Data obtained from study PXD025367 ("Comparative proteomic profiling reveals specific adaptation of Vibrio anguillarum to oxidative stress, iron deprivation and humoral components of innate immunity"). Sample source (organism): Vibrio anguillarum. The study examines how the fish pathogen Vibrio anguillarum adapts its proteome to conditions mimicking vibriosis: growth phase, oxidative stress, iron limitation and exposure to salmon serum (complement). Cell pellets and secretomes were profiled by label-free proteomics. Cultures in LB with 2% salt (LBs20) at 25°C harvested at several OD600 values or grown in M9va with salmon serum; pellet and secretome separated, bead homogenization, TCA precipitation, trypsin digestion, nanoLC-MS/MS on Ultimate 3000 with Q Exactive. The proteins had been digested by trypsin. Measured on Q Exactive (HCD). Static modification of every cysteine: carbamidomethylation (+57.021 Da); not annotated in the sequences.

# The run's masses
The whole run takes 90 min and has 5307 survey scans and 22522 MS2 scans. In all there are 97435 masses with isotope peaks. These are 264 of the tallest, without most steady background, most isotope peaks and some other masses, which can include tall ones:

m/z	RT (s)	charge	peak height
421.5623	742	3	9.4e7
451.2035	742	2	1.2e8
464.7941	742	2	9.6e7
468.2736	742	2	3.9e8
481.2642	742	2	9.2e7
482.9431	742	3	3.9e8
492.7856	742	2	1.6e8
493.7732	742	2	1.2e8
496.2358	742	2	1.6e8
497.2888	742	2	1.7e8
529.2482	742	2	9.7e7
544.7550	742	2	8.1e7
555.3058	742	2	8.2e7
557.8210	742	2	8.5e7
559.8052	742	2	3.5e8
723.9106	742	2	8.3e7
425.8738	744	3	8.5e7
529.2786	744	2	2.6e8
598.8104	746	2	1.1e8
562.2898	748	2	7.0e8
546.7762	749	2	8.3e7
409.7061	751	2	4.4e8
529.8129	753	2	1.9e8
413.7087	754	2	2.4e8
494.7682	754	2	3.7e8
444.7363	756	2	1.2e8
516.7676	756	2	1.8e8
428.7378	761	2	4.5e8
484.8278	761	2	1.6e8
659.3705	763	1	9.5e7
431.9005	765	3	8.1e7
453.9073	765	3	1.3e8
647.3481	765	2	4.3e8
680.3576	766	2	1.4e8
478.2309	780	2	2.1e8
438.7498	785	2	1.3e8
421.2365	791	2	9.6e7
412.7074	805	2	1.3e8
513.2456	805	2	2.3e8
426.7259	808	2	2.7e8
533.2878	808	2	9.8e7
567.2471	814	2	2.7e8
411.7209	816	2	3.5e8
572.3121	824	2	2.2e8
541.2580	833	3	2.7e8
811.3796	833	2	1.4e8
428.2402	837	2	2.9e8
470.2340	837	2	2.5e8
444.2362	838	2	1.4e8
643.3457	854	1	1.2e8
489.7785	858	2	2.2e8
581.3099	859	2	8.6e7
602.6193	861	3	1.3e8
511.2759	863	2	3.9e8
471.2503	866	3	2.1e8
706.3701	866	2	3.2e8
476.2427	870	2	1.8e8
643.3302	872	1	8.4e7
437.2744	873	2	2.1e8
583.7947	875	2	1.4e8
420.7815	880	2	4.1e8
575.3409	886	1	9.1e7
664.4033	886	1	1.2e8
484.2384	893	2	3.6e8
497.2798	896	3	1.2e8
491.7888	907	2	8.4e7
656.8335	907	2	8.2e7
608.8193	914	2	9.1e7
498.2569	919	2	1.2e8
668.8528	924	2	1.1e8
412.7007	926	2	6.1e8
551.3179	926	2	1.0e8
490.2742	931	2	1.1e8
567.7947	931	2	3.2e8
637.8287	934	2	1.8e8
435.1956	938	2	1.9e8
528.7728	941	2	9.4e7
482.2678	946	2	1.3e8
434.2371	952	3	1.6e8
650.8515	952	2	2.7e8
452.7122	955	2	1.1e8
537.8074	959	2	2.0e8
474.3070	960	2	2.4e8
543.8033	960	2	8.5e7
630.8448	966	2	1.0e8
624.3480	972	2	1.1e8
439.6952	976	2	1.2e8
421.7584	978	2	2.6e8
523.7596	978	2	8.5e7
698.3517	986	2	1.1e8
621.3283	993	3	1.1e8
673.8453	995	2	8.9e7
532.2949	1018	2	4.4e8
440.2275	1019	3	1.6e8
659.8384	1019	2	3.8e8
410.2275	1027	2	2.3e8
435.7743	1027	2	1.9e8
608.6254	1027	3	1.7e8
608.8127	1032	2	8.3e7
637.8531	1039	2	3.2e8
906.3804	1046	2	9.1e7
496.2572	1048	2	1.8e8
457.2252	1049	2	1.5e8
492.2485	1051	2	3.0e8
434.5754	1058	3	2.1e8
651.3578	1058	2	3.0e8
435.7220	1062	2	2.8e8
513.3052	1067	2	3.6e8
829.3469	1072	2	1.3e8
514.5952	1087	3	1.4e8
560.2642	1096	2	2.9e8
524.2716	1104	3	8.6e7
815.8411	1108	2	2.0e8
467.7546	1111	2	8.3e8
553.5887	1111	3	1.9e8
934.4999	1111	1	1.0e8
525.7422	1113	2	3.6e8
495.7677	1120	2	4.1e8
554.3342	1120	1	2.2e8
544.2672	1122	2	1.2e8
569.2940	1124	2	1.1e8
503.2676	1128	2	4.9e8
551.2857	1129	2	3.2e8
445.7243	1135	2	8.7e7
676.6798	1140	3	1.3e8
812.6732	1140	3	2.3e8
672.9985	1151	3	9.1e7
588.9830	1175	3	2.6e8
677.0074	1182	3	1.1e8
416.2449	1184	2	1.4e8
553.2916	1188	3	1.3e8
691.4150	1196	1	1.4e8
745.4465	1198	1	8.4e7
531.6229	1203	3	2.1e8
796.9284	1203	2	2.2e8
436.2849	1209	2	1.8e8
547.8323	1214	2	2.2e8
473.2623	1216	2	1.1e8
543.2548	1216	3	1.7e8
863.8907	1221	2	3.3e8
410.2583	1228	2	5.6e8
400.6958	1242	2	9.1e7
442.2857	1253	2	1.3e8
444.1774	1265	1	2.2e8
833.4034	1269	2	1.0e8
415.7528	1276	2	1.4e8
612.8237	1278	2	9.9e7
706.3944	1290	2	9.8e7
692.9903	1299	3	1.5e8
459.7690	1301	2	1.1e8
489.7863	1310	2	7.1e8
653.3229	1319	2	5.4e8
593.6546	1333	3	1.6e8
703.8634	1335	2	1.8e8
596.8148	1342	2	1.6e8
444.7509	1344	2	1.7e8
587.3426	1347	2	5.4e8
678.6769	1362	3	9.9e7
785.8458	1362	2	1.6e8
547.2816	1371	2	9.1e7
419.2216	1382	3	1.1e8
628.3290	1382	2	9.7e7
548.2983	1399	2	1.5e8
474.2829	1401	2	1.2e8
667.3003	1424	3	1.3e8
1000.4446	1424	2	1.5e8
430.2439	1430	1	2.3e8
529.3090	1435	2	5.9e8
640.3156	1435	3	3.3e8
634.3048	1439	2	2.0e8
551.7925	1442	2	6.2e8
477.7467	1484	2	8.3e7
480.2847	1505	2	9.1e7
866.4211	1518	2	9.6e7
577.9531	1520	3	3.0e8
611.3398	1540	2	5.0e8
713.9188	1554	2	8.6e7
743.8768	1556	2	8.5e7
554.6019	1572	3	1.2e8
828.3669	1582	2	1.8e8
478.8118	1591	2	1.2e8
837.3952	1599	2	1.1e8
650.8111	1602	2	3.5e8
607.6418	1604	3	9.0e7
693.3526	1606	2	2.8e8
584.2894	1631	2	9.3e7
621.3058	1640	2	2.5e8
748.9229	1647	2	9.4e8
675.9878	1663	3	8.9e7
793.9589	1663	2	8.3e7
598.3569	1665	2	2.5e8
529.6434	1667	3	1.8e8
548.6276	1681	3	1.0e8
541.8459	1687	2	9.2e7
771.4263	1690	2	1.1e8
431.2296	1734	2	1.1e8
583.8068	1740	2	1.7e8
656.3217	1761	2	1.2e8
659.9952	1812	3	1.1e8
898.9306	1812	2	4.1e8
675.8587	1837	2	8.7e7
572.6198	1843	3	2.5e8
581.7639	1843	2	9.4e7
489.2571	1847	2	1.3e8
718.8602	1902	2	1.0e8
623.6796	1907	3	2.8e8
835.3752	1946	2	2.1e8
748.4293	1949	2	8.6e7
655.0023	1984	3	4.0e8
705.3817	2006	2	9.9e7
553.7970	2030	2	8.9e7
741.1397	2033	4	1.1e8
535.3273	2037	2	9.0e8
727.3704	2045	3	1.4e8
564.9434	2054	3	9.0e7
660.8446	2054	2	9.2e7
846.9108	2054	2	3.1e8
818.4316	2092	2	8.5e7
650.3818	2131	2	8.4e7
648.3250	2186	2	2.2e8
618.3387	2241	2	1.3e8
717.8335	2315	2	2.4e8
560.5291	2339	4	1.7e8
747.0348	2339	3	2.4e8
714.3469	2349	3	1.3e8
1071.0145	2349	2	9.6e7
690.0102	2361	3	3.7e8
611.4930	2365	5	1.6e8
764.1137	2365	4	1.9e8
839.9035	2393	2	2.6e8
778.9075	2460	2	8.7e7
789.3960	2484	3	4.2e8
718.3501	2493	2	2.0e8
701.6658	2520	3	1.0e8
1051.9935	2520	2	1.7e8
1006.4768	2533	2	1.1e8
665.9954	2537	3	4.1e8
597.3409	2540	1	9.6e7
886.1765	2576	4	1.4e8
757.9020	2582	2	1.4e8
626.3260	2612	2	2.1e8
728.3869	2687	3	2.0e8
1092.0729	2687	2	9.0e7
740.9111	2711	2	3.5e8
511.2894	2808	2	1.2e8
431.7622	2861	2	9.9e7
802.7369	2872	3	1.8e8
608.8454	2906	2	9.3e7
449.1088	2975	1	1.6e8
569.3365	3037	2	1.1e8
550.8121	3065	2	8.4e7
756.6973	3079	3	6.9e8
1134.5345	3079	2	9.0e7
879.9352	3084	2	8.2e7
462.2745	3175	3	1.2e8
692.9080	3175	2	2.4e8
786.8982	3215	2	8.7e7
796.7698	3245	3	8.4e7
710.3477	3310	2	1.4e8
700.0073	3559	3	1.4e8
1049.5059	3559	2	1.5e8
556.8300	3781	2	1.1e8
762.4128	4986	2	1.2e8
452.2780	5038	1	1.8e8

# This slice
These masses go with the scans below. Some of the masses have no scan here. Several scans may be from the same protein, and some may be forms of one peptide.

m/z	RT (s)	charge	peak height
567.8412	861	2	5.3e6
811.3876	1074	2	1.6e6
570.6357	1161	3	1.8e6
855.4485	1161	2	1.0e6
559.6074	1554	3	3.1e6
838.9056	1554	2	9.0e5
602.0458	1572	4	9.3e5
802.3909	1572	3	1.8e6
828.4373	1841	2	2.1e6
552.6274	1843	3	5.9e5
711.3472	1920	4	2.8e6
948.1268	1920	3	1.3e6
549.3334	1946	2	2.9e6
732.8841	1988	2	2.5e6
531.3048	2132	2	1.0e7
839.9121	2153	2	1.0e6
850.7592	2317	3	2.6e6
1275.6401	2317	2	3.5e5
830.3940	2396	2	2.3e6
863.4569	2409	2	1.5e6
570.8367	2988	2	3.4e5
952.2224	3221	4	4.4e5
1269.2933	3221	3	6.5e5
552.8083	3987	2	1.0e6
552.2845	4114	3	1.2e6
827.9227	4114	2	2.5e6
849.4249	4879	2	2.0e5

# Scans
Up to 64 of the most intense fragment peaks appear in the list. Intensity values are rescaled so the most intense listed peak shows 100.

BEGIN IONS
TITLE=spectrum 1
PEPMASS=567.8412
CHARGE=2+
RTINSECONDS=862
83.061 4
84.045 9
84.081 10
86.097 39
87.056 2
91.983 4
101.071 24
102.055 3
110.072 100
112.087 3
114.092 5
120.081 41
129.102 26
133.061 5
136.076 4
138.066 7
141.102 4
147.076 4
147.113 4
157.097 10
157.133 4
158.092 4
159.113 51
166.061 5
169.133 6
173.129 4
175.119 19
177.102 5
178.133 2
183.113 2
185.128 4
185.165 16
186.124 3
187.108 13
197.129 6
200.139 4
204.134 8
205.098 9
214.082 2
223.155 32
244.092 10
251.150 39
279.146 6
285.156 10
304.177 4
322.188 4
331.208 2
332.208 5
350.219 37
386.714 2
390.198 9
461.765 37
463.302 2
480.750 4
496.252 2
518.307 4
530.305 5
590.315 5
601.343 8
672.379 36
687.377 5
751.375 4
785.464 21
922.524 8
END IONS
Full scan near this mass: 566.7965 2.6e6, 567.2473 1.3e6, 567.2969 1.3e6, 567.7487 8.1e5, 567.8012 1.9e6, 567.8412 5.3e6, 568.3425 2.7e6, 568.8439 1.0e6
Assignment: VIHLAAQAGVR (99%)
Assignments: 110.072 H immonium, 86.097 L/I immonium, 251.150 internal IH, 461.765 y9^2, 350.219 b3, 672.379 y7, 223.155 internal IH-CO, 129.102 internal GV-CO, 101.071 Q immonium, 785.464 y8, 175.119 y1, 185.165 a2, 157.097 internal GV, 84.045 Q-NH3 immonium, 601.343 y6, 922.524 y9, 332.208 b3-H2O, 530.305 y5, 158.092 y1-NH3, 322.188 internal HLA, 157.133 internal LA-CO, 185.128 internal LA, 518.307 y10^2, 112.087 R-NH3 immonium, 463.302 b4, 331.208 y3

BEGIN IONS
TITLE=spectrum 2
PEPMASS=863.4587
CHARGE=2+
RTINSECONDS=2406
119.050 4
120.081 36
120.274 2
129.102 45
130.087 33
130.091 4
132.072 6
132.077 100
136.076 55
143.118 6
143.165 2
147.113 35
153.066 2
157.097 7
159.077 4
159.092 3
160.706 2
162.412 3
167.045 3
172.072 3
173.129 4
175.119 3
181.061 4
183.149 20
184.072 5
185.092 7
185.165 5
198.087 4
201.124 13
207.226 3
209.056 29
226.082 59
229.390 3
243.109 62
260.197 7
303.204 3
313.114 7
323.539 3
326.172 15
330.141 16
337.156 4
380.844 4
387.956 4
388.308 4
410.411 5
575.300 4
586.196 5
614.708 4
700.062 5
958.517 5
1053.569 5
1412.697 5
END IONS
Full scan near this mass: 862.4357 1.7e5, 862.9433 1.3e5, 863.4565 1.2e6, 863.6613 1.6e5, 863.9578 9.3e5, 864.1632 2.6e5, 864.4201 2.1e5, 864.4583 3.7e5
Assignment: NQSPIDINGLVEADLK (70%)
Assignments: 243.109 b2, 226.082 b2-NH3, 129.102 y1-H2O, 147.113 y1, 130.087 y1-NH3, 330.141 b3, 326.172 internal PID, 260.197 y2, 313.114 b3-NH3, 958.517 y9, 575.300 y5

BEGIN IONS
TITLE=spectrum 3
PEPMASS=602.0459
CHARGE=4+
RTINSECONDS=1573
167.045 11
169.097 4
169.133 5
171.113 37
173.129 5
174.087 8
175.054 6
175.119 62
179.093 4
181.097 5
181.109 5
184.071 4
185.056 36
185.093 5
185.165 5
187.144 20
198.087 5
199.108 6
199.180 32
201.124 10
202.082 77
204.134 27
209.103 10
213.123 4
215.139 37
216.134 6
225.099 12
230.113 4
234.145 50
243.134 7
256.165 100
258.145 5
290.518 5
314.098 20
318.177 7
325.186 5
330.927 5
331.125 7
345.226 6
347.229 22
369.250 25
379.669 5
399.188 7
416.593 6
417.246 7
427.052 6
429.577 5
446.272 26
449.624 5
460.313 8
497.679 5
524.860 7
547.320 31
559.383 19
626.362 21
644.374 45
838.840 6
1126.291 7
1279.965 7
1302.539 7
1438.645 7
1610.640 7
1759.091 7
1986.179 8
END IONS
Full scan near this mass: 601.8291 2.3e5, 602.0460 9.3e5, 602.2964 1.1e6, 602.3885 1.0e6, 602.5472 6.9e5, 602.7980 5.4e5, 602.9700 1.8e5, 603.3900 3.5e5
Assignment: SNELMAHSYSHLYDIPTTGLR (90%)
Assignments: 202.082 b2, 175.119 y1, 644.374 y6, 185.056 b2-NH3, 547.320 y5, 446.272 y4, 626.362 y6-H2O, 314.098 b3-NH3, 174.087 a2, 331.125 b3, 345.226 y3, 184.071 b2-H2O

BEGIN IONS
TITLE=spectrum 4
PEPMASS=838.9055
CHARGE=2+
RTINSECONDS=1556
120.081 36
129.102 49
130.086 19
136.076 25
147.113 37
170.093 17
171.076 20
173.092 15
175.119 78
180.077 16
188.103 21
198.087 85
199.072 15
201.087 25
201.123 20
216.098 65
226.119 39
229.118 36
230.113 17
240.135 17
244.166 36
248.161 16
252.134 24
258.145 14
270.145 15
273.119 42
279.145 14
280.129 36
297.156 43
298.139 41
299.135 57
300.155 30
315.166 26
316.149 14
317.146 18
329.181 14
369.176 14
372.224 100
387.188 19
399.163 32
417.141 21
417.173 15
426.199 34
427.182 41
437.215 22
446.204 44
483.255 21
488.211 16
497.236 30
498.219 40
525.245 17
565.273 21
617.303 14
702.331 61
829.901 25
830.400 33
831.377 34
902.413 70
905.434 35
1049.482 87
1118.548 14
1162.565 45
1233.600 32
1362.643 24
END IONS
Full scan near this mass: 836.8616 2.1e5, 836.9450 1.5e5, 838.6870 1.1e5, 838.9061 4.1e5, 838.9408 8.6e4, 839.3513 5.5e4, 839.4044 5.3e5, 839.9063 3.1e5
Assignment: QSVEALFAEHQFDR (99%)
Assignments: 1049.482 y8, 198.087 b2-H2O, 175.119 y1, 902.413 y7, 216.098 b2, 702.331 y5, 1162.565 y9, 297.156 b3-H2O, 273.119 y2-NH3, 427.182 b4-NH3, 298.139 b3-NH3, 498.219 b5-NH3, 120.081 F immonium, 229.118 internal VE, 426.199 b4-H2O, 831.377 y6, 830.400 prec-NH3^2, 1233.600 y10, 300.155 internal VEA, 497.236 b5-H2O, 315.166 b3, 829.901 prec-H2O^2, 201.087 internal EA, 1362.643 y11, 437.215 y3, 565.273 y4, 188.103 a2, 201.123 internal VE-CO, 387.188 internal SVEA, 525.245 y8^2, 173.092 internal EA-CO, 199.072 b2-NH3, 617.303 y10^2, 316.149 internal SVE

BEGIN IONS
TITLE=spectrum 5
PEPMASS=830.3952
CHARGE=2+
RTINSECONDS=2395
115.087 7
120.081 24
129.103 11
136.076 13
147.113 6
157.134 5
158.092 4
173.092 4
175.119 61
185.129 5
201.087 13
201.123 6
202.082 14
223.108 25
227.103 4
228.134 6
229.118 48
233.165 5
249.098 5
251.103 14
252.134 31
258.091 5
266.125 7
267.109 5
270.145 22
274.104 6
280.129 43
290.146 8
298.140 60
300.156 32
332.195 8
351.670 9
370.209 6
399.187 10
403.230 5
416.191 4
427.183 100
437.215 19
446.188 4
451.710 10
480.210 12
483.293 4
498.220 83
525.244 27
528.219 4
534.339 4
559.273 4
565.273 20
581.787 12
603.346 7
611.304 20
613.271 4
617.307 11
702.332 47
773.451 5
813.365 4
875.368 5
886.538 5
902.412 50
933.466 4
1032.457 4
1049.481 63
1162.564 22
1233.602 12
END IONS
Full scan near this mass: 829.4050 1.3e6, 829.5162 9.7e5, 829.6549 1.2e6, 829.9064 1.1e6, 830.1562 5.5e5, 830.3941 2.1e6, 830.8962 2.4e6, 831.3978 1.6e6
Relative to scan 4, this peptide measures about 17.02 Da lighter. Shared peaks include scan 4's y4, y5, y7, y8, y8^2, y9, y10 and y10^2. Moved by the same mass: that scan's b3 to 298.140.
Assignment: [Gln->pyro-Glu]-QSVEALFAEHQFDR (99%)
Assignments: 427.183 b4, 498.220 b5, 1049.481 y8, 175.119 y1, 298.140 b3, 902.412 y7, 229.118 internal VE, 702.332 y5, 280.129 b3-H2O, 300.156 internal VEA, 525.244 y8^2, 120.081 F immonium, 1162.564 y9, 270.145 a3, 565.273 y4, 611.304 b6, 437.215 y3, 201.087 internal EA, 581.787 y9^2, 480.210 b5-H2O, 1233.602 y10, 617.307 y10^2, 451.710 y7^2, 399.187 a4, 290.146 y2, 332.195 internal ALF, 266.125 internal HQ, 201.123 internal VE-CO, 267.109 internal EH, 185.129 internal AL, 157.134 internal AL-CO, 249.098 internal EH-H2O, 173.092 internal EA-CO, 813.365 y6-H2O, 158.092 y1-NH3, 1032.457 y8-NH3, 528.219 internal HQFD

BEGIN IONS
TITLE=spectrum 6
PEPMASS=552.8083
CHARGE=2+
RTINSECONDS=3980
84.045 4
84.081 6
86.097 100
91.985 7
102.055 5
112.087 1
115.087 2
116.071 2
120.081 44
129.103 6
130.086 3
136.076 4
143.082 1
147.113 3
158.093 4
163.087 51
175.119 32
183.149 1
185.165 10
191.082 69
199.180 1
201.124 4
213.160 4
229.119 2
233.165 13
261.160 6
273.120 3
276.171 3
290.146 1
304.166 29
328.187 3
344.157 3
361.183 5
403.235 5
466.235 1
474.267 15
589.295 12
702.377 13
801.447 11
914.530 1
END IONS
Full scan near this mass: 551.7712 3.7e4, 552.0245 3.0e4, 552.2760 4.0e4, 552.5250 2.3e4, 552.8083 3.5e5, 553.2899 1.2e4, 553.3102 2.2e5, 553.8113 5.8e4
Assignment: [Carbamyl]-FIVLDIADR (90%)
Assignments: 86.097 L/I immonium, 191.082 b1, 163.087 a1, 120.081 F immonium, 175.119 y1, 304.166 b2, 474.267 y4, 702.377 y6, 589.295 y5, 801.447 y7, 185.165 internal IV-CO, 361.183 y3, 403.235 b3, 213.160 internal IV, 201.124 internal LD-CO, 158.093 y1-NH3, 276.171 a2, 328.187 internal VLD, 273.120 y2-NH3, 344.157 y3-NH3, 229.119 internal LD, 290.146 y2, 112.087 R-NH3 immonium, 914.530 y8

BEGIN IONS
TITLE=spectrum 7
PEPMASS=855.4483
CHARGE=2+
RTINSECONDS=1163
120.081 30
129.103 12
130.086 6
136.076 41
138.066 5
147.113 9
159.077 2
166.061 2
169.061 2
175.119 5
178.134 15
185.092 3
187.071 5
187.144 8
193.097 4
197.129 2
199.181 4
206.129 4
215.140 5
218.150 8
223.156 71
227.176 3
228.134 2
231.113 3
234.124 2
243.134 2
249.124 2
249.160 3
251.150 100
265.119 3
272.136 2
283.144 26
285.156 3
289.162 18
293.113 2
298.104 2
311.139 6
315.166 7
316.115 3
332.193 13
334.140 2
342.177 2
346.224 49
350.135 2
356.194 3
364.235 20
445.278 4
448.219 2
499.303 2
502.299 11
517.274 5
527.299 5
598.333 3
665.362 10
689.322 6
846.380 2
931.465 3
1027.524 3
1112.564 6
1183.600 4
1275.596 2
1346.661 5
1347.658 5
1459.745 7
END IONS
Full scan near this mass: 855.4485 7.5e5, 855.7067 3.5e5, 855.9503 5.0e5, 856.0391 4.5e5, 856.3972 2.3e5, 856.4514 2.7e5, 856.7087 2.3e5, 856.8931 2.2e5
Assignment: HLIYASSSSVYGLNAK (99%)
Assignments: 251.150 b2, 223.156 a2, 346.224 b3-H2O, 136.076 Y immonium, 364.235 b3, 332.193 y3, 129.103 y1-H2O, 502.299 y5, 665.362 y6, 147.113 y1, 218.150 y2, 1459.745 y14, 315.166 y3-NH3, 1112.564 y11, 130.086 y1-NH3, 527.299 b4, 1347.658 y13 M+1, 1346.661 y13, 199.181 internal LI-CO, 445.278 y4, 1183.600 y12, 598.333 b5, 227.176 internal LI, 1027.524 b10-H2O, 356.194 internal GLNA, 285.156 internal GLN, 159.077 internal AS, 499.303 a4, 228.134 internal LN, 448.219 internal YGLN

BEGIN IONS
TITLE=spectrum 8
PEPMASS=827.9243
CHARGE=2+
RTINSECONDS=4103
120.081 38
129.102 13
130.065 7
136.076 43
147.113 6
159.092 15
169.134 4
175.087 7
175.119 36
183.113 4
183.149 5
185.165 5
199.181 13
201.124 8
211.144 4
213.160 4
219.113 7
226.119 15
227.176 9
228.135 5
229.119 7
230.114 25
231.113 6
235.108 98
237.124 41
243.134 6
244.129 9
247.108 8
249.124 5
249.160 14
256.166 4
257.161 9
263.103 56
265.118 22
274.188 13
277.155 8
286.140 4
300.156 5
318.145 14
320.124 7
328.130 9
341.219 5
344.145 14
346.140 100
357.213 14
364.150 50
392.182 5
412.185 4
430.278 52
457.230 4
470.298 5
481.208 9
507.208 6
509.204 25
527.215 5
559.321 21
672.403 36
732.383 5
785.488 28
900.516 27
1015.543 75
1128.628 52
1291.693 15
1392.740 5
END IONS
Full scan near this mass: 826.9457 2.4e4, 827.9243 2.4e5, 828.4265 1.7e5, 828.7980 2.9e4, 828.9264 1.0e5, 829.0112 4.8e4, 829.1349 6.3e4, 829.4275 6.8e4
Assignment: DFTYIDDIIEGVVR (99%)
Assignments: 346.140 b3-H2O, 235.108 a2, 1015.543 y9, 263.103 b2, 1128.628 y10, 430.278 y4, 364.150 b3, 136.076 Y immonium, 237.124 internal TY-CO, 120.081 F immonium, 175.119 y1, 672.403 y6, 785.488 y7, 900.516 y8, 509.204 b4-H2O, 265.118 internal TY, 559.321 y5, 1291.693 y11, 249.160 internal YI-CO, 344.145 internal IDD, 199.181 internal II-CO, 274.188 y2, 257.161 y2-NH3, 227.176 internal II, 277.155 internal YI, 247.108 internal TY-H2O, 201.124 internal ID-CO, 229.119 internal ID, 231.113 internal FT-H2O, 243.134 internal IE, 507.208 internal YIDD, 527.215 b4, 1392.740 y12, 249.124 internal FT, 392.182 internal YID, 300.156 internal IEG, 256.166 internal GVV, 412.185 internal FTY, 286.140 internal EGV, 457.230 internal IDDI

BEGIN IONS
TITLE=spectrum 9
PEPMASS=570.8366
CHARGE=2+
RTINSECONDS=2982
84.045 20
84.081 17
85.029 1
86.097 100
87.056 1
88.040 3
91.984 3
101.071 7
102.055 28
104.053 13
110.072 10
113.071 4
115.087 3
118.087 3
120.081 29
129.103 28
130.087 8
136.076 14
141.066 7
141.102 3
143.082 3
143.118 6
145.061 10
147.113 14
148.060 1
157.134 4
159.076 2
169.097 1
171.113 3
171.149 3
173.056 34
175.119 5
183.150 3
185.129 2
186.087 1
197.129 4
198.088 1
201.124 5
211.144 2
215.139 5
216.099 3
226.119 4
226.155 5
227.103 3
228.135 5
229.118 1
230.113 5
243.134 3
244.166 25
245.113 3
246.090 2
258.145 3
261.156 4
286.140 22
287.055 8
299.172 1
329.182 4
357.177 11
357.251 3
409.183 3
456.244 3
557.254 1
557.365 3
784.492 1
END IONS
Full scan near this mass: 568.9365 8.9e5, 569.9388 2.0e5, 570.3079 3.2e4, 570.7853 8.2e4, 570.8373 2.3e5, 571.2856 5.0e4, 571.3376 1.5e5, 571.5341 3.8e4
Assignment: [Carbamyl]-ELAVQSLLPK (90%)
Assignments: 86.097 L/I immonium, 173.056 b1, 102.055 E immonium, 129.103 y1-H2O, 244.166 y2, 286.140 b2, 84.045 E-H2O immonium, 84.081 K-NH3 immonium, 147.113 y1, 357.177 b3, 145.061 a1, 130.087 y1-NH3, 101.071 Q immonium, 143.118 internal AV-CO, 226.155 y2-H2O, 228.135 internal VQ, 201.124 internal SL, 329.182 a3, 157.134 internal LA-CO, 258.145 a2, 216.099 internal QS, 456.244 b4, 183.150 internal LP-CO, 557.365 y5, 171.113 internal AV, 357.251 y3, 185.129 internal LA, 211.144 internal LP, 299.172 internal AVQ, 198.088 internal QS-H2O, 784.492 y7

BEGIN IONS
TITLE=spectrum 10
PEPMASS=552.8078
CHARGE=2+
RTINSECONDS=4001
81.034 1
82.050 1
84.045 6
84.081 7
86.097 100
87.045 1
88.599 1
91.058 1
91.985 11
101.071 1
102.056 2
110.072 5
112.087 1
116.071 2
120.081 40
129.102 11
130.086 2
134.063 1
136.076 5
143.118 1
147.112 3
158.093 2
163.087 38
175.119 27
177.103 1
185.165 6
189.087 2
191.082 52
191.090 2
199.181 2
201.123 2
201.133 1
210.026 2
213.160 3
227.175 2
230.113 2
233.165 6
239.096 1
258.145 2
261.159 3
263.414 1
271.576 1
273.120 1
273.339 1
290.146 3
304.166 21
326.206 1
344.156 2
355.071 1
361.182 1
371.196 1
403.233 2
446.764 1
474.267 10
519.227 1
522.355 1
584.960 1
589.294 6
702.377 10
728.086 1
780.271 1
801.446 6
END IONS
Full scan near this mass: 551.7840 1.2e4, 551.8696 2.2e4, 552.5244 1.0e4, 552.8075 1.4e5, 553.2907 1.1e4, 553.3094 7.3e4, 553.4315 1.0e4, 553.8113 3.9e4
The same precursor as scan 6 and at about the same time. The peaks in common include scan 6's b3, y1, y2, y3, y4, y5, y6 and y7.
Assignment: [Carbamyl]-FIVLDIADR (90%)
Assignments: 86.097 L/I immonium, 191.082 b1, 120.081 F immonium, 163.087 a1, 175.119 y1, 304.166 b2, 702.377 y6, 474.267 y4, 589.294 y5, 185.165 internal IV-CO, 801.446 y7, 290.146 y2, 213.160 internal IV, 158.093 y1-NH3, 403.233 b3, 344.156 y3-NH3, 273.120 y2-NH3, 361.182 y3, 112.087 R-NH3 immonium

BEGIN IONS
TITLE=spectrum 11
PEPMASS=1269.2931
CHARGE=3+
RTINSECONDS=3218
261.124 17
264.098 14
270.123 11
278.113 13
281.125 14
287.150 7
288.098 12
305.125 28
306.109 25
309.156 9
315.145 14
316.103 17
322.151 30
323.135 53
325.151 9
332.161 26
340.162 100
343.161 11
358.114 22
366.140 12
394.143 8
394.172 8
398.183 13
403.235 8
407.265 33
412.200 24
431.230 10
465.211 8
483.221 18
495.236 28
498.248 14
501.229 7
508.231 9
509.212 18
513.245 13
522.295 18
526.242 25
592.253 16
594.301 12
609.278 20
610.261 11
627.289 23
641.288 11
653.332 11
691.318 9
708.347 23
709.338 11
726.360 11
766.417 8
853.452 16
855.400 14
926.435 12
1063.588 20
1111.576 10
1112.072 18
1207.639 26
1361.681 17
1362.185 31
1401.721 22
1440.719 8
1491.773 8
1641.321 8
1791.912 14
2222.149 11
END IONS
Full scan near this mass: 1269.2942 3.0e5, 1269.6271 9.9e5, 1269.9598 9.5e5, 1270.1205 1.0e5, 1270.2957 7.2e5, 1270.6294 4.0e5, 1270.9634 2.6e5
Assignment: NPQWTVEAGTPASSSAPYAVYNIGHGSPISLMDFIK (90%)
Assignments: 340.162 b3, 323.135 b3-NH3, 407.265 y3, 1362.185 y26^2 M+1, 322.151 b3-H2O, 1207.639 y11, 332.161 internal APY, 526.242 b4, 412.200 internal PQW, 708.347 b6-H2O, 627.289 b5, 1401.721 y13, 1063.588 y9, 609.278 b5-H2O, 1112.072 y20^2 M+1, 522.295 y4, 509.212 b4-NH3, 261.124 internal PY, 1361.681 y26^2, 853.452 y7, 1791.912 y16, 855.400 b7, 498.248 a4, 315.145 internal QW, 513.245 internal PQWT, 278.113 internal YN, 926.435 b8, 709.338 b6-NH3, 726.360 b6, 343.161 internal PASS, 653.332 y5, 2222.149 y20, 610.261 b5-NH3, 431.230 internal PYAV, 1111.576 y20^2, 508.231 b4-H2O, 1440.719 y28^2, 394.143 internal MDF, 766.417 y6, 287.150 internal QW-CO, 501.229 internal PASSSA

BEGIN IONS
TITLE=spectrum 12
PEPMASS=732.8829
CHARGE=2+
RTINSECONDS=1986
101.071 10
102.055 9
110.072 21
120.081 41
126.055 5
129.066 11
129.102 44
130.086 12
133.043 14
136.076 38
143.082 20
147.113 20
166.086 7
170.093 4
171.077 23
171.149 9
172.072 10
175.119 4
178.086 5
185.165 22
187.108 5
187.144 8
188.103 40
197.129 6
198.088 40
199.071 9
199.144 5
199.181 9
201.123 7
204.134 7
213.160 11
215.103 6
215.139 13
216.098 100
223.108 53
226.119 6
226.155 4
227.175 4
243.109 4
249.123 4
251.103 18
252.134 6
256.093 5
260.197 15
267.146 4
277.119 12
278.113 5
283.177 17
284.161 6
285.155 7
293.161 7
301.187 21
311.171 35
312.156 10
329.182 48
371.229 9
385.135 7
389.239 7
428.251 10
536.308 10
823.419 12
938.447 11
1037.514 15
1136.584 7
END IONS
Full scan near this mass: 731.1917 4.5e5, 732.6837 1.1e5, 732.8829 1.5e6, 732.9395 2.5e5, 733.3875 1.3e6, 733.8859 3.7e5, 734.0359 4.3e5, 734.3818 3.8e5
Assignment: NTLVVDGTEFELK (99%)
Assignments: 216.098 b2, 329.182 b3, 129.102 y1-H2O, 120.081 F immonium, 188.103 a2, 198.088 b2-H2O, 311.171 b3-H2O, 185.165 internal LV-CO, 301.187 a3, 147.113 y1, 260.197 y2, 1037.514 y9, 215.139 internal TL, 130.086 y1-NH3, 823.419 y7, 277.119 internal EF, 938.447 y8, 213.160 internal LV, 536.308 y4, 312.156 b3-NH3, 428.251 b4, 102.055 E immonium, 371.229 y3-H2O, 199.071 b2-NH3, 171.149 internal VV-CO, 187.144 internal TL-CO, 389.239 y3, 1136.584 y10, 215.103 internal VD, 197.129 internal TL-H2O, 187.108 internal VD-CO, 199.144 internal VV, 249.123 internal EF-CO

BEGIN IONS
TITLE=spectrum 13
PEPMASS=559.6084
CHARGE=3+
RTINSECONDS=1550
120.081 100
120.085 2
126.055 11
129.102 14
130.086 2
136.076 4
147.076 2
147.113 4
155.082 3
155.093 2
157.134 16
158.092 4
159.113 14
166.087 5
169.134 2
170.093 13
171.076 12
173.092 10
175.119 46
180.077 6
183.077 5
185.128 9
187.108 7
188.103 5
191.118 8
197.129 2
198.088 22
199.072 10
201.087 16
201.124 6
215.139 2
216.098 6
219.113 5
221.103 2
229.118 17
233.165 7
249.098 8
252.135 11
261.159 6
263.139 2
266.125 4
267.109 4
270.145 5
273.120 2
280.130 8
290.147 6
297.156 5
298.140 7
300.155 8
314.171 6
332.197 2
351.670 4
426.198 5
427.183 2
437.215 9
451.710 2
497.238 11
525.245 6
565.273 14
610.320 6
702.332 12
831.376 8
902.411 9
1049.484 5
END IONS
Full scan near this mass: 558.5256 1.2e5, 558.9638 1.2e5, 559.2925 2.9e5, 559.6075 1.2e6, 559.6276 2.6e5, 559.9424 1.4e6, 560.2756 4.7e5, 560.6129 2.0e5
The same neutral mass as scan 4, at another charge and at about the same time. Shared peaks include scan 4's y1, y3, y4, y5, y6, y7, y8 and y8^2.
Assignment: QSVEALFAEHQFDR (99%)
Assignments: 120.081 F immonium, 175.119 y1, 198.088 b2-H2O, 229.118 internal VE, 201.087 internal EA, 157.134 internal AL-CO, 565.273 y4, 159.113 internal SV-CO, 702.332 y5, 497.238 b5-H2O, 173.092 internal EA-CO, 199.072 b2-NH3, 185.128 internal AL, 902.411 y7, 437.215 y3, 300.155 internal VEA, 249.098 internal EH-H2O, 831.376 y6, 187.108 internal SV, 233.165 internal LF-CO, 298.140 b3-NH3, 201.124 internal VE-CO, 216.098 b2, 610.320 b6-H2O, 314.171 internal EAL, 261.159 internal LF, 525.245 y8^2, 290.147 y2, 1049.484 y8, 183.077 internal EA-H2O, 188.103 a2, 297.156 b3-H2O, 219.113 y3^2, 426.198 b4-H2O, 351.670 y5^2, 158.092 y1-NH3, 266.125 internal HQ, 267.109 internal EH, 332.197 internal ALF, 451.710 y7^2, 273.120 y2-NH3, 427.183 b4-NH3

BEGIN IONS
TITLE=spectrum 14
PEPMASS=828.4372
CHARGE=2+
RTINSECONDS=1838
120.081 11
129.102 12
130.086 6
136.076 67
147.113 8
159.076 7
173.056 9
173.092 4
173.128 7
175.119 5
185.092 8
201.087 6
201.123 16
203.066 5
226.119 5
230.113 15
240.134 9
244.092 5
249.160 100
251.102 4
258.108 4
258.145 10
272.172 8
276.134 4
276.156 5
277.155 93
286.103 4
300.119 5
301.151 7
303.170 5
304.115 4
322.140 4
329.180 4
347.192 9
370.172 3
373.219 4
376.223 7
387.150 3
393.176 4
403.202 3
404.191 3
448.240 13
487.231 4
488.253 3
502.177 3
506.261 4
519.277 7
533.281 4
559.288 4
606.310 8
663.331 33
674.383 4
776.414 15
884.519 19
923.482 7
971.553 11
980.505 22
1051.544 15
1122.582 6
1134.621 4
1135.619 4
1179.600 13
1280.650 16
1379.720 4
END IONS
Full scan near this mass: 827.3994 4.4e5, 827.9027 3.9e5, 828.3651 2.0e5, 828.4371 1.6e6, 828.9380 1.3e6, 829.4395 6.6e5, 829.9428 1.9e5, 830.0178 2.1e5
Assignment: YLVTGAAGFIGSATAEK (99%)
Assignments: 249.160 a2, 277.155 b2, 136.076 Y immonium, 663.331 y7, 980.505 y10, 201.123 internal VT, 1280.650 y14, 776.414 y8, 1051.544 y11, 230.113 internal TGA, 1179.600 y13, 448.240 y4, 129.102 y1-H2O, 120.081 F immonium, 258.145 y2-H2O, 347.192 y3, 606.310 y6, 147.113 y1, 376.223 b3, 519.277 y5, 173.128 internal VT-CO, 301.151 internal TGAA, 159.076 internal TG, 923.482 y9, 1122.582 y12, 201.087 internal AE, 130.086 y1-NH3, 276.156 y2, 329.180 y3-H2O, 173.092 internal AT, 1379.720 y15, 276.134 internal AGF
Looks chimeric with: SDTTDYSPLSTLTPR (2+, m/z 827.40): 175.119 y1, 203.066 b2, 272.172 y2, 304.115 b3, 373.219 y3, 674.383 y6, 884.519 y8, 971.553 y9, 1134.621 y10

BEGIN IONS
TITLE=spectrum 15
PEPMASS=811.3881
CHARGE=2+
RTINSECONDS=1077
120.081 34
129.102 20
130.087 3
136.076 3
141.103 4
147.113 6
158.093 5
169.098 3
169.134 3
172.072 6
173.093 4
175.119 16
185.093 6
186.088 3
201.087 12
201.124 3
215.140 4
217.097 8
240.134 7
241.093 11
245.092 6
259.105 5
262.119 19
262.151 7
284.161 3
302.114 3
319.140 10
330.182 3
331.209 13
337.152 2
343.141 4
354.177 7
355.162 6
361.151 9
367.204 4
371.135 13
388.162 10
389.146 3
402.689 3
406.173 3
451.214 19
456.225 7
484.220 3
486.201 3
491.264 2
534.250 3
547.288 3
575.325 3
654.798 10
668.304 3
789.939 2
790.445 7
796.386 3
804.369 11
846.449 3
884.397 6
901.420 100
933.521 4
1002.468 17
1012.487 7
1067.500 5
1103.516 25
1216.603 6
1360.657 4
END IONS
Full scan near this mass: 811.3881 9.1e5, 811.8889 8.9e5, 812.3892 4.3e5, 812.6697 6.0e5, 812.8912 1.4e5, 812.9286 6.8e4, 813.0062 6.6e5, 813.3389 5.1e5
Assignment: FNGSLTTPPCSEGVR (99%)
Assignments: 901.420 y8, 120.081 F immonium, 1103.516 y10, 262.119 b2, 451.214 y8^2, 1002.468 y9, 175.119 y1, 331.209 y3, 241.093 internal NGS-H2O, 804.369 y7, 319.140 b3, 388.162 b4-H2O, 884.397 y8-NH3, 245.092 b2-NH3, 172.072 internal NG, 1216.603 y11, 158.093 y1-NH3, 259.105 internal NGS, 1360.657 y13, 215.140 internal LT, 389.146 b4-NH3, 406.173 b4, 402.689 y7^2, 547.288 y5, 201.124 internal SL, 302.114 b3-NH3

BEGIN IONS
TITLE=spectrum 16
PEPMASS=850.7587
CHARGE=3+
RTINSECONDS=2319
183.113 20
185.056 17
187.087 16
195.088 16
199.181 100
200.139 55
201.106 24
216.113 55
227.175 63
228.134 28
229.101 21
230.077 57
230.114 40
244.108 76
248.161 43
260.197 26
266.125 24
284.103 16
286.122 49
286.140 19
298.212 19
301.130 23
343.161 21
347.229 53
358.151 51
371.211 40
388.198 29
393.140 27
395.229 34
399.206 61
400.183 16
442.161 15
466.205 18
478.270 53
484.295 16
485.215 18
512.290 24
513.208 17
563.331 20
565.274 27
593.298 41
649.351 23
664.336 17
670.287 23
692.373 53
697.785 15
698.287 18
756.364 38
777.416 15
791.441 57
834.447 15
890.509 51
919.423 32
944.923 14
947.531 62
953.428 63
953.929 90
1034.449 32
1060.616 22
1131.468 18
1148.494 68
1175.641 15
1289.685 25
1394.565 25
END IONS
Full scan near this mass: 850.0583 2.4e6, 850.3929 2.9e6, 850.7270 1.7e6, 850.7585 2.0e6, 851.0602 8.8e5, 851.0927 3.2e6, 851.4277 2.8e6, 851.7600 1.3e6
Assignment: LLAAGHEVVGIDNINDYYDMSLK (99%)
Assignments: 199.181 a2, 1148.494 y9, 227.175 b2, 947.531 b10, 791.441 b8, 478.270 y4, 692.373 b7, 347.229 y3, 890.509 b9, 593.298 y5, 756.364 y6, 919.423 y7, 1034.449 y8, 393.140 internal NDY, 260.197 y2, 1289.685 b13, 266.125 internal AGH, 1060.616 b11, 343.161 internal IDN, 563.331 b6, 298.212 b3, 286.140 internal GID, 1131.468 y9-NH3, 400.183 internal GIDN, 442.161 internal DYY, 1175.641 b12

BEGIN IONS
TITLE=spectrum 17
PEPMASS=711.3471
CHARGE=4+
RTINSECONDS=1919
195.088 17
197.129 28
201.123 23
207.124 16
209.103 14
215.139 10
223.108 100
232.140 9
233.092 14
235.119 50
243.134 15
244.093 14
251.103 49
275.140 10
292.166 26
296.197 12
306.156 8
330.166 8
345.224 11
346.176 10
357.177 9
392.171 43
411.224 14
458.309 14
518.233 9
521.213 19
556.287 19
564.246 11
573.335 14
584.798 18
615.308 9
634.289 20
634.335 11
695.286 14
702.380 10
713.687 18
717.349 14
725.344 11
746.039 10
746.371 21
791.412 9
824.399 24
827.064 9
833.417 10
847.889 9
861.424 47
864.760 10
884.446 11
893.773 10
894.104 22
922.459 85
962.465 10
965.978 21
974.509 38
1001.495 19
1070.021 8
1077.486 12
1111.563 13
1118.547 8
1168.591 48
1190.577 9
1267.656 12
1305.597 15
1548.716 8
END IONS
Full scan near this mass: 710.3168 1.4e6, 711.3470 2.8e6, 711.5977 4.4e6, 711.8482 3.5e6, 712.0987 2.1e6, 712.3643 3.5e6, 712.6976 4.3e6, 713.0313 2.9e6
Assignment: YSIENPHAYADSNLVGHLNILEGCR (99%)
Assignments: 223.108 a2, 235.119 internal PH, 251.103 b2, 1168.591 y10, 861.424 y7, 392.171 y3, 974.509 y8, 201.123 internal SI, 894.104 y24^3 M+1, 746.371 y20^3 M+1, 965.978 y17^2, 556.287 y9^2, 1001.495 y18^2, 521.213 y4, 713.687 y19^3, 584.798 y10^2, 195.088 internal GH, 207.124 internal PH-CO, 243.134 internal IE, 244.093 internal EN, 233.092 b2-H2O, 209.103 internal HA, 1111.563 y9, 1267.656 y11, 634.335 y11^2, 884.446 y16^2, 864.760 y23^3, 346.176 b3-H2O, 215.139 internal IE-CO, 746.039 y20^3, 893.773 y24^3, 791.412 y14^2, 827.064 y22^3, 357.177 internal IEN, 1070.021 y19^2, 306.156 internal PHA, 330.166 internal SIE, 1118.547 y20^2

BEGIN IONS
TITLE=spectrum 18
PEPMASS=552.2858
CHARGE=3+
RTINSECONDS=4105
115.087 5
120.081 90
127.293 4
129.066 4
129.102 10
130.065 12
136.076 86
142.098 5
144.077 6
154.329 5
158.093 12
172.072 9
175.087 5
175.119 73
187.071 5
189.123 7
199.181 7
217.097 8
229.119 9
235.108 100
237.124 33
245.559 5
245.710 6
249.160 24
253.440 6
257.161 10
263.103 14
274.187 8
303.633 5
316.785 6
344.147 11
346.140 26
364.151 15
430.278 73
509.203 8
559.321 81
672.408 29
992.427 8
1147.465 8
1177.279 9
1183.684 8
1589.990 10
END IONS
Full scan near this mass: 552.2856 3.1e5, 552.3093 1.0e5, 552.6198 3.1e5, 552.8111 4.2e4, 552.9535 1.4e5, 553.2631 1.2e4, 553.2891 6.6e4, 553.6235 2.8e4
The same neutral mass as scan 8, in a different charge state and at about the same time. Recurring here: that scan's b2, b3, y1, y2, y4, y5 and y6.
Assignment: DFTYIDDIIEGVVR (99%)
Assignments: 235.108 a2, 120.081 F immonium, 136.076 Y immonium, 559.321 y5, 175.119 y1, 430.278 y4, 672.408 y6, 346.140 b3-H2O, 364.151 b3, 263.103 b2, 158.093 y1-NH3, 344.147 internal IDD, 257.161 y2-NH3, 229.119 internal ID, 274.187 y2, 509.203 b4-H2O, 187.071 internal EG

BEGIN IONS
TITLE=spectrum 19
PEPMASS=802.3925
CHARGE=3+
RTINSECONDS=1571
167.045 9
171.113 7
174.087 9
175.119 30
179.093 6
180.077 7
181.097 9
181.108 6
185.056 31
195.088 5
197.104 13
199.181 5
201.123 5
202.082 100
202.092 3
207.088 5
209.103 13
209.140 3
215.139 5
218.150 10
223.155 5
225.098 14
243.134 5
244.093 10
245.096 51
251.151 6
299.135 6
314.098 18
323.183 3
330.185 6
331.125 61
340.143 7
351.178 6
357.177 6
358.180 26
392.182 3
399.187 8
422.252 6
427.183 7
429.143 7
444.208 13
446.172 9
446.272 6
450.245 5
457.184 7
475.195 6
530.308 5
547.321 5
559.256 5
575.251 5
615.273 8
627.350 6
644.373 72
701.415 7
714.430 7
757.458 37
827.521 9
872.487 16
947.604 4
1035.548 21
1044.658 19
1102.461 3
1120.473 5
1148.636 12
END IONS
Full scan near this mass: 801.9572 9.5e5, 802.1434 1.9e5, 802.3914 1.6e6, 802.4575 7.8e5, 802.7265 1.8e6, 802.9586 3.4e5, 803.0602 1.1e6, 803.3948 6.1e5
Same neutral mass as scan 3, at another charge and at about the same time. Shared peaks include that scan's b2, b3, y1, y4, y5 and y6.
Assignment: SNELMAHSYSHLYDIPTTGLR (99%)
Assignments: 202.082 b2, 644.373 y6, 331.125 b3, 757.458 y7, 185.056 b2-NH3, 175.119 y1, 1035.548 y9, 314.098 b3-NH3, 872.487 y8, 225.098 internal HS, 444.208 b4, 209.103 internal AH, 197.104 internal HS-CO, 1148.636 y10, 244.093 internal NE, 174.087 a2, 340.143 internal MAH, 427.183 b4-NH3, 171.113 internal GL, 357.177 internal NEL, 475.195 internal HSYS, 181.108 internal AH-CO, 446.272 y4, 251.151 internal HL, 627.350 y6-NH3, 223.155 internal HL-CO, 243.134 internal EL, 215.139 internal EL-CO, 1120.473 b10, 575.251 b5, 547.321 y5, 207.088 internal HS-H2O, 392.182 internal LYD, 1102.461 b10-H2O
Looks chimeric with: SNPM[Oxidation]LPPHVVLAIAK (2+, m/z 801.96): 218.150 y2, 299.135 b3, 446.172 b4, 559.256 b5, 947.604 y9, 1044.658 y10

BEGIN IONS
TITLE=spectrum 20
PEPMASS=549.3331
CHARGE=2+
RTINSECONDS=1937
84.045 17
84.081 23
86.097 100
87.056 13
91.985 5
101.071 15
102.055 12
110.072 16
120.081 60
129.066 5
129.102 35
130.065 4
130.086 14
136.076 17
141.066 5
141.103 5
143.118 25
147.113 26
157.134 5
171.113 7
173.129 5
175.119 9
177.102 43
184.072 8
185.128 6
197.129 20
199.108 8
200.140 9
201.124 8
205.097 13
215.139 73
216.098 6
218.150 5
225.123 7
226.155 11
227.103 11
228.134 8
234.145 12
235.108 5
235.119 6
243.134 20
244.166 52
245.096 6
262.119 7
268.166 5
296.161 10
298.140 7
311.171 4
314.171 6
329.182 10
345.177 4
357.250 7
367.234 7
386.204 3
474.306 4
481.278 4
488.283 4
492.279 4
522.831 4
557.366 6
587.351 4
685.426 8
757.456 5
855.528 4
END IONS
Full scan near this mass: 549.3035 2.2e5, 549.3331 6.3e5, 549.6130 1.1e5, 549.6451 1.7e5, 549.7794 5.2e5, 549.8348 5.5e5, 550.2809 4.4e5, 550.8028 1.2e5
Relative to scan 9, the neutral mass is about 43.01 Da lighter. Recurring here: scan 9's y1, y2, y3 and y5. Shifted by that mass: that scan's b2 to 243.134, b3 to 314.171.
Assignment: ELAVQSLLPK (99%)
Assignments: 86.097 L/I immonium, 215.139 a2, 244.166 y2, 129.102 y1-H2O, 147.113 y1, 84.081 K-NH3 immonium, 243.134 b2, 84.045 E-H2O immonium, 101.071 Q immonium, 130.086 y1-NH3, 102.055 a1, 226.155 y2-H2O, 296.161 b3-H2O, 329.182 internal QSL, 685.426 y6, 225.123 b2-H2O, 357.250 y3, 314.171 b3, 557.366 y5, 855.528 y8, 311.171 internal QSL-H2O, 386.204 internal AVQS

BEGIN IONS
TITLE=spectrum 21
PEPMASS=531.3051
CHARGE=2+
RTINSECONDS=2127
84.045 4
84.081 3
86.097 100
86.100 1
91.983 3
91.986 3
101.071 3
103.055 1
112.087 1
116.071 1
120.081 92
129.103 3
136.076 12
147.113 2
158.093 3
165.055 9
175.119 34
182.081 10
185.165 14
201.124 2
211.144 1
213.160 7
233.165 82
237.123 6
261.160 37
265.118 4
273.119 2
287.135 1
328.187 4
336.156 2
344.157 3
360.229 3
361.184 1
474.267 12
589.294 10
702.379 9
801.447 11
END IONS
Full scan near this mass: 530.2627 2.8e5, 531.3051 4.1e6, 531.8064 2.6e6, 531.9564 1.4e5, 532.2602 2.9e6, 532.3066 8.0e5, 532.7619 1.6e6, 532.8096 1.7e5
Relative to scan 10, the neutral mass is about 43.01 Da lighter. Shared peaks include that scan's y1, y3, y4, y5, y6 and y7. Moved by the same mass: scan 10's b2 to 261.160, b3 to 360.229.
Assignment: FIVLDIADR (99%)
Assignments: 86.097 L/I immonium, 120.081 F immonium, 233.165 a2, 261.160 b2, 175.119 y1, 185.165 internal IV-CO, 474.267 y4, 801.447 y7, 589.294 y5, 702.379 y6, 213.160 internal IV, 328.187 internal VLD, 158.093 y1-NH3, 360.229 b3, 344.157 y3-NH3, 273.119 y2-NH3, 361.184 y3, 112.087 R-NH3 immonium

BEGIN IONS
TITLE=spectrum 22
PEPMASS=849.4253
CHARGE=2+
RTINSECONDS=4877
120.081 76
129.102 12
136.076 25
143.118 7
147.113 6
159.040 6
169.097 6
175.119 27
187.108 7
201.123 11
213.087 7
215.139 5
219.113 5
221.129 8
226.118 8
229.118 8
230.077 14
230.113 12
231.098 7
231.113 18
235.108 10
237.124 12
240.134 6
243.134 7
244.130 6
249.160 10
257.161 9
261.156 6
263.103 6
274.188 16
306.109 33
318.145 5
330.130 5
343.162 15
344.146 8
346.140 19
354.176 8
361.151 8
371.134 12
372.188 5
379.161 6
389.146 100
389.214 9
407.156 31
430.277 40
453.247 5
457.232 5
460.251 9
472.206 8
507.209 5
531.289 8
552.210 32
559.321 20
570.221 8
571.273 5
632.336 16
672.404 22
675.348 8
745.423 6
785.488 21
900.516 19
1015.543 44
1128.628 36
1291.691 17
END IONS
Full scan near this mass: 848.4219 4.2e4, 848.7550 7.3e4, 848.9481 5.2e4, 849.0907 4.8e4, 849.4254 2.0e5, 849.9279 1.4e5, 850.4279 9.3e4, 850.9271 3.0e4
Relative to scan 18, this peptide measures about 43.00 Da heavier. The peaks in common include that scan's y1, y2, y4, y5 and y6. Shifted by that mass: scan 18's b2 to 306.109, b3 to 407.156.
Assignment: [Carbamyl]-DFTYIDDIIEGVVR (85%)
Assignments: 389.146 b3-H2O, 120.081 F immonium, 1015.543 y9, 430.277 y4, 1128.628 y10, 306.109 b2, 552.210 b4-H2O, 407.156 b3, 175.119 y1, 136.076 Y immonium, 672.404 y6, 785.488 y7, 559.321 y5, 900.516 y8, 1291.691 y11, 274.188 y2, 201.123 internal ID-CO, 257.161 y2-NH3, 229.118 internal ID, 570.221 b4, 344.146 internal IDD, 243.134 internal IE, 159.040 b1, 379.161 a3, 457.232 internal IDDI, 507.209 internal YIDD, 215.139 internal IE-CO

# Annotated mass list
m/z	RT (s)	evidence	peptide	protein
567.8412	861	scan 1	VIHLAAQAGVR	NAD-dependent epimerase (A0AAW4AQW9)
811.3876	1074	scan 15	FNGSLTTPPCSEGVR	carbonic anhydrase (A0AAW4AZT7)
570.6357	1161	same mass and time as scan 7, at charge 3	HLIYASSSSVYGLNAK	NAD-dependent epimerase (A0AAW4AQW9)
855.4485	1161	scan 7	HLIYASSSSVYGLNAK	NAD-dependent epimerase (A0AAW4AQW9)
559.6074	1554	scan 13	QSVEALFAEHQFDR	NAD-dependent epimerase (A0AAW4AQW9)
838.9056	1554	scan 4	QSVEALFAEHQFDR	NAD-dependent epimerase (A0AAW4AQW9)
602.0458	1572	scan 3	SNELMAHSYSHLYDIPTTGLR	NAD-dependent epimerase (A0AAW4AQW9)
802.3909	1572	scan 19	SNELMAHSYSHLYDIPTTGLR	NAD-dependent epimerase (A0AAW4AQW9)
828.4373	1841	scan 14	YLVTGAAGFIGSATAEK	NAD-dependent epimerase (A0AAW4AQW9)
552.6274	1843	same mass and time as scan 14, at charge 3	YLVTGAAGFIGSATAEK	NAD-dependent epimerase (A0AAW4AQW9)
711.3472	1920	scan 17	YSIENPHAYADSNLVGHLNILEGCR	NAD-dependent epimerase (A0AAW4AQW9)
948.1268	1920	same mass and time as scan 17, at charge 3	YSIENPHAYADSNLVGHLNILEGCR	NAD-dependent epimerase (A0AAW4AQW9)
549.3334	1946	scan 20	ELAVQSLLPK	carbonic anhydrase (A0AAW4AZT7)
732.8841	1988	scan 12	NTLVVDGTEFELK	carbonic anhydrase (A0AAW4AZT7)
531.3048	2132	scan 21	FIVLDIADR	NAD-dependent epimerase (A0AAW4AQW9)
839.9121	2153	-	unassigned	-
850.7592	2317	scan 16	LLAAGHEVVGIDNINDYYDMSLK	NAD-dependent epimerase (A0AAW4AQW9)
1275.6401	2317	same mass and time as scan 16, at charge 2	LLAAGHEVVGIDNINDYYDMSLK	NAD-dependent epimerase (A0AAW4AQW9)
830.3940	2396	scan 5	[Gln->pyro-Glu]-QSVEALFAEHQFDR	NAD-dependent epimerase (A0AAW4AQW9)
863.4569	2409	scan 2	NQSPIDINGLVEADLK (uncertain)	carbonic anhydrase (A0AAW4AZT7), if the peptide is right
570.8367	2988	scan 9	[Carbamyl]-ELAVQSLLPK	carbonic anhydrase (A0AAW4AZT7)
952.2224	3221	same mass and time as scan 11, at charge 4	NPQWTVEAGTPASSSAPYAVYNIGHGSPISLMDFIK	NAD-dependent epimerase (A0AAW4AQW9)
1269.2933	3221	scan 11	NPQWTVEAGTPASSSAPYAVYNIGHGSPISLMDFIK	NAD-dependent epimerase (A0AAW4AQW9)
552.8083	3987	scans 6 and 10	[Carbamyl]-FIVLDIADR	NAD-dependent epimerase (A0AAW4AQW9)
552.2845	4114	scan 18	DFTYIDDIIEGVVR	NAD-dependent epimerase (A0AAW4AQW9)
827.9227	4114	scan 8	DFTYIDDIIEGVVR	NAD-dependent epimerase (A0AAW4AQW9)
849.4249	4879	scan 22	[Carbamyl]-DFTYIDDIIEGVVR	NAD-dependent epimerase (A0AAW4AQW9)

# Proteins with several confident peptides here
- Scans 1, 3, 4, 5, 6, 7, 8, 10, 11, 13, 14, 16, 17, 18, 19, 21 and 22: 10 peptides of NAD-dependent epimerase (EAY07_07390, A0AAW4AQW9). These scans cover residues 3-42, 56-114, 120-135, 157-177, 216-229 and 238-273 of its 334 residues.
- Scans 9, 12, 15 and 20: 3 peptides of carbonic anhydrase (EAY07_14305, A0AAW4AZT7). These scans cover residues 89-101, 168-177 and 184-198 of its 239 residues. Scan 2 may belong here too.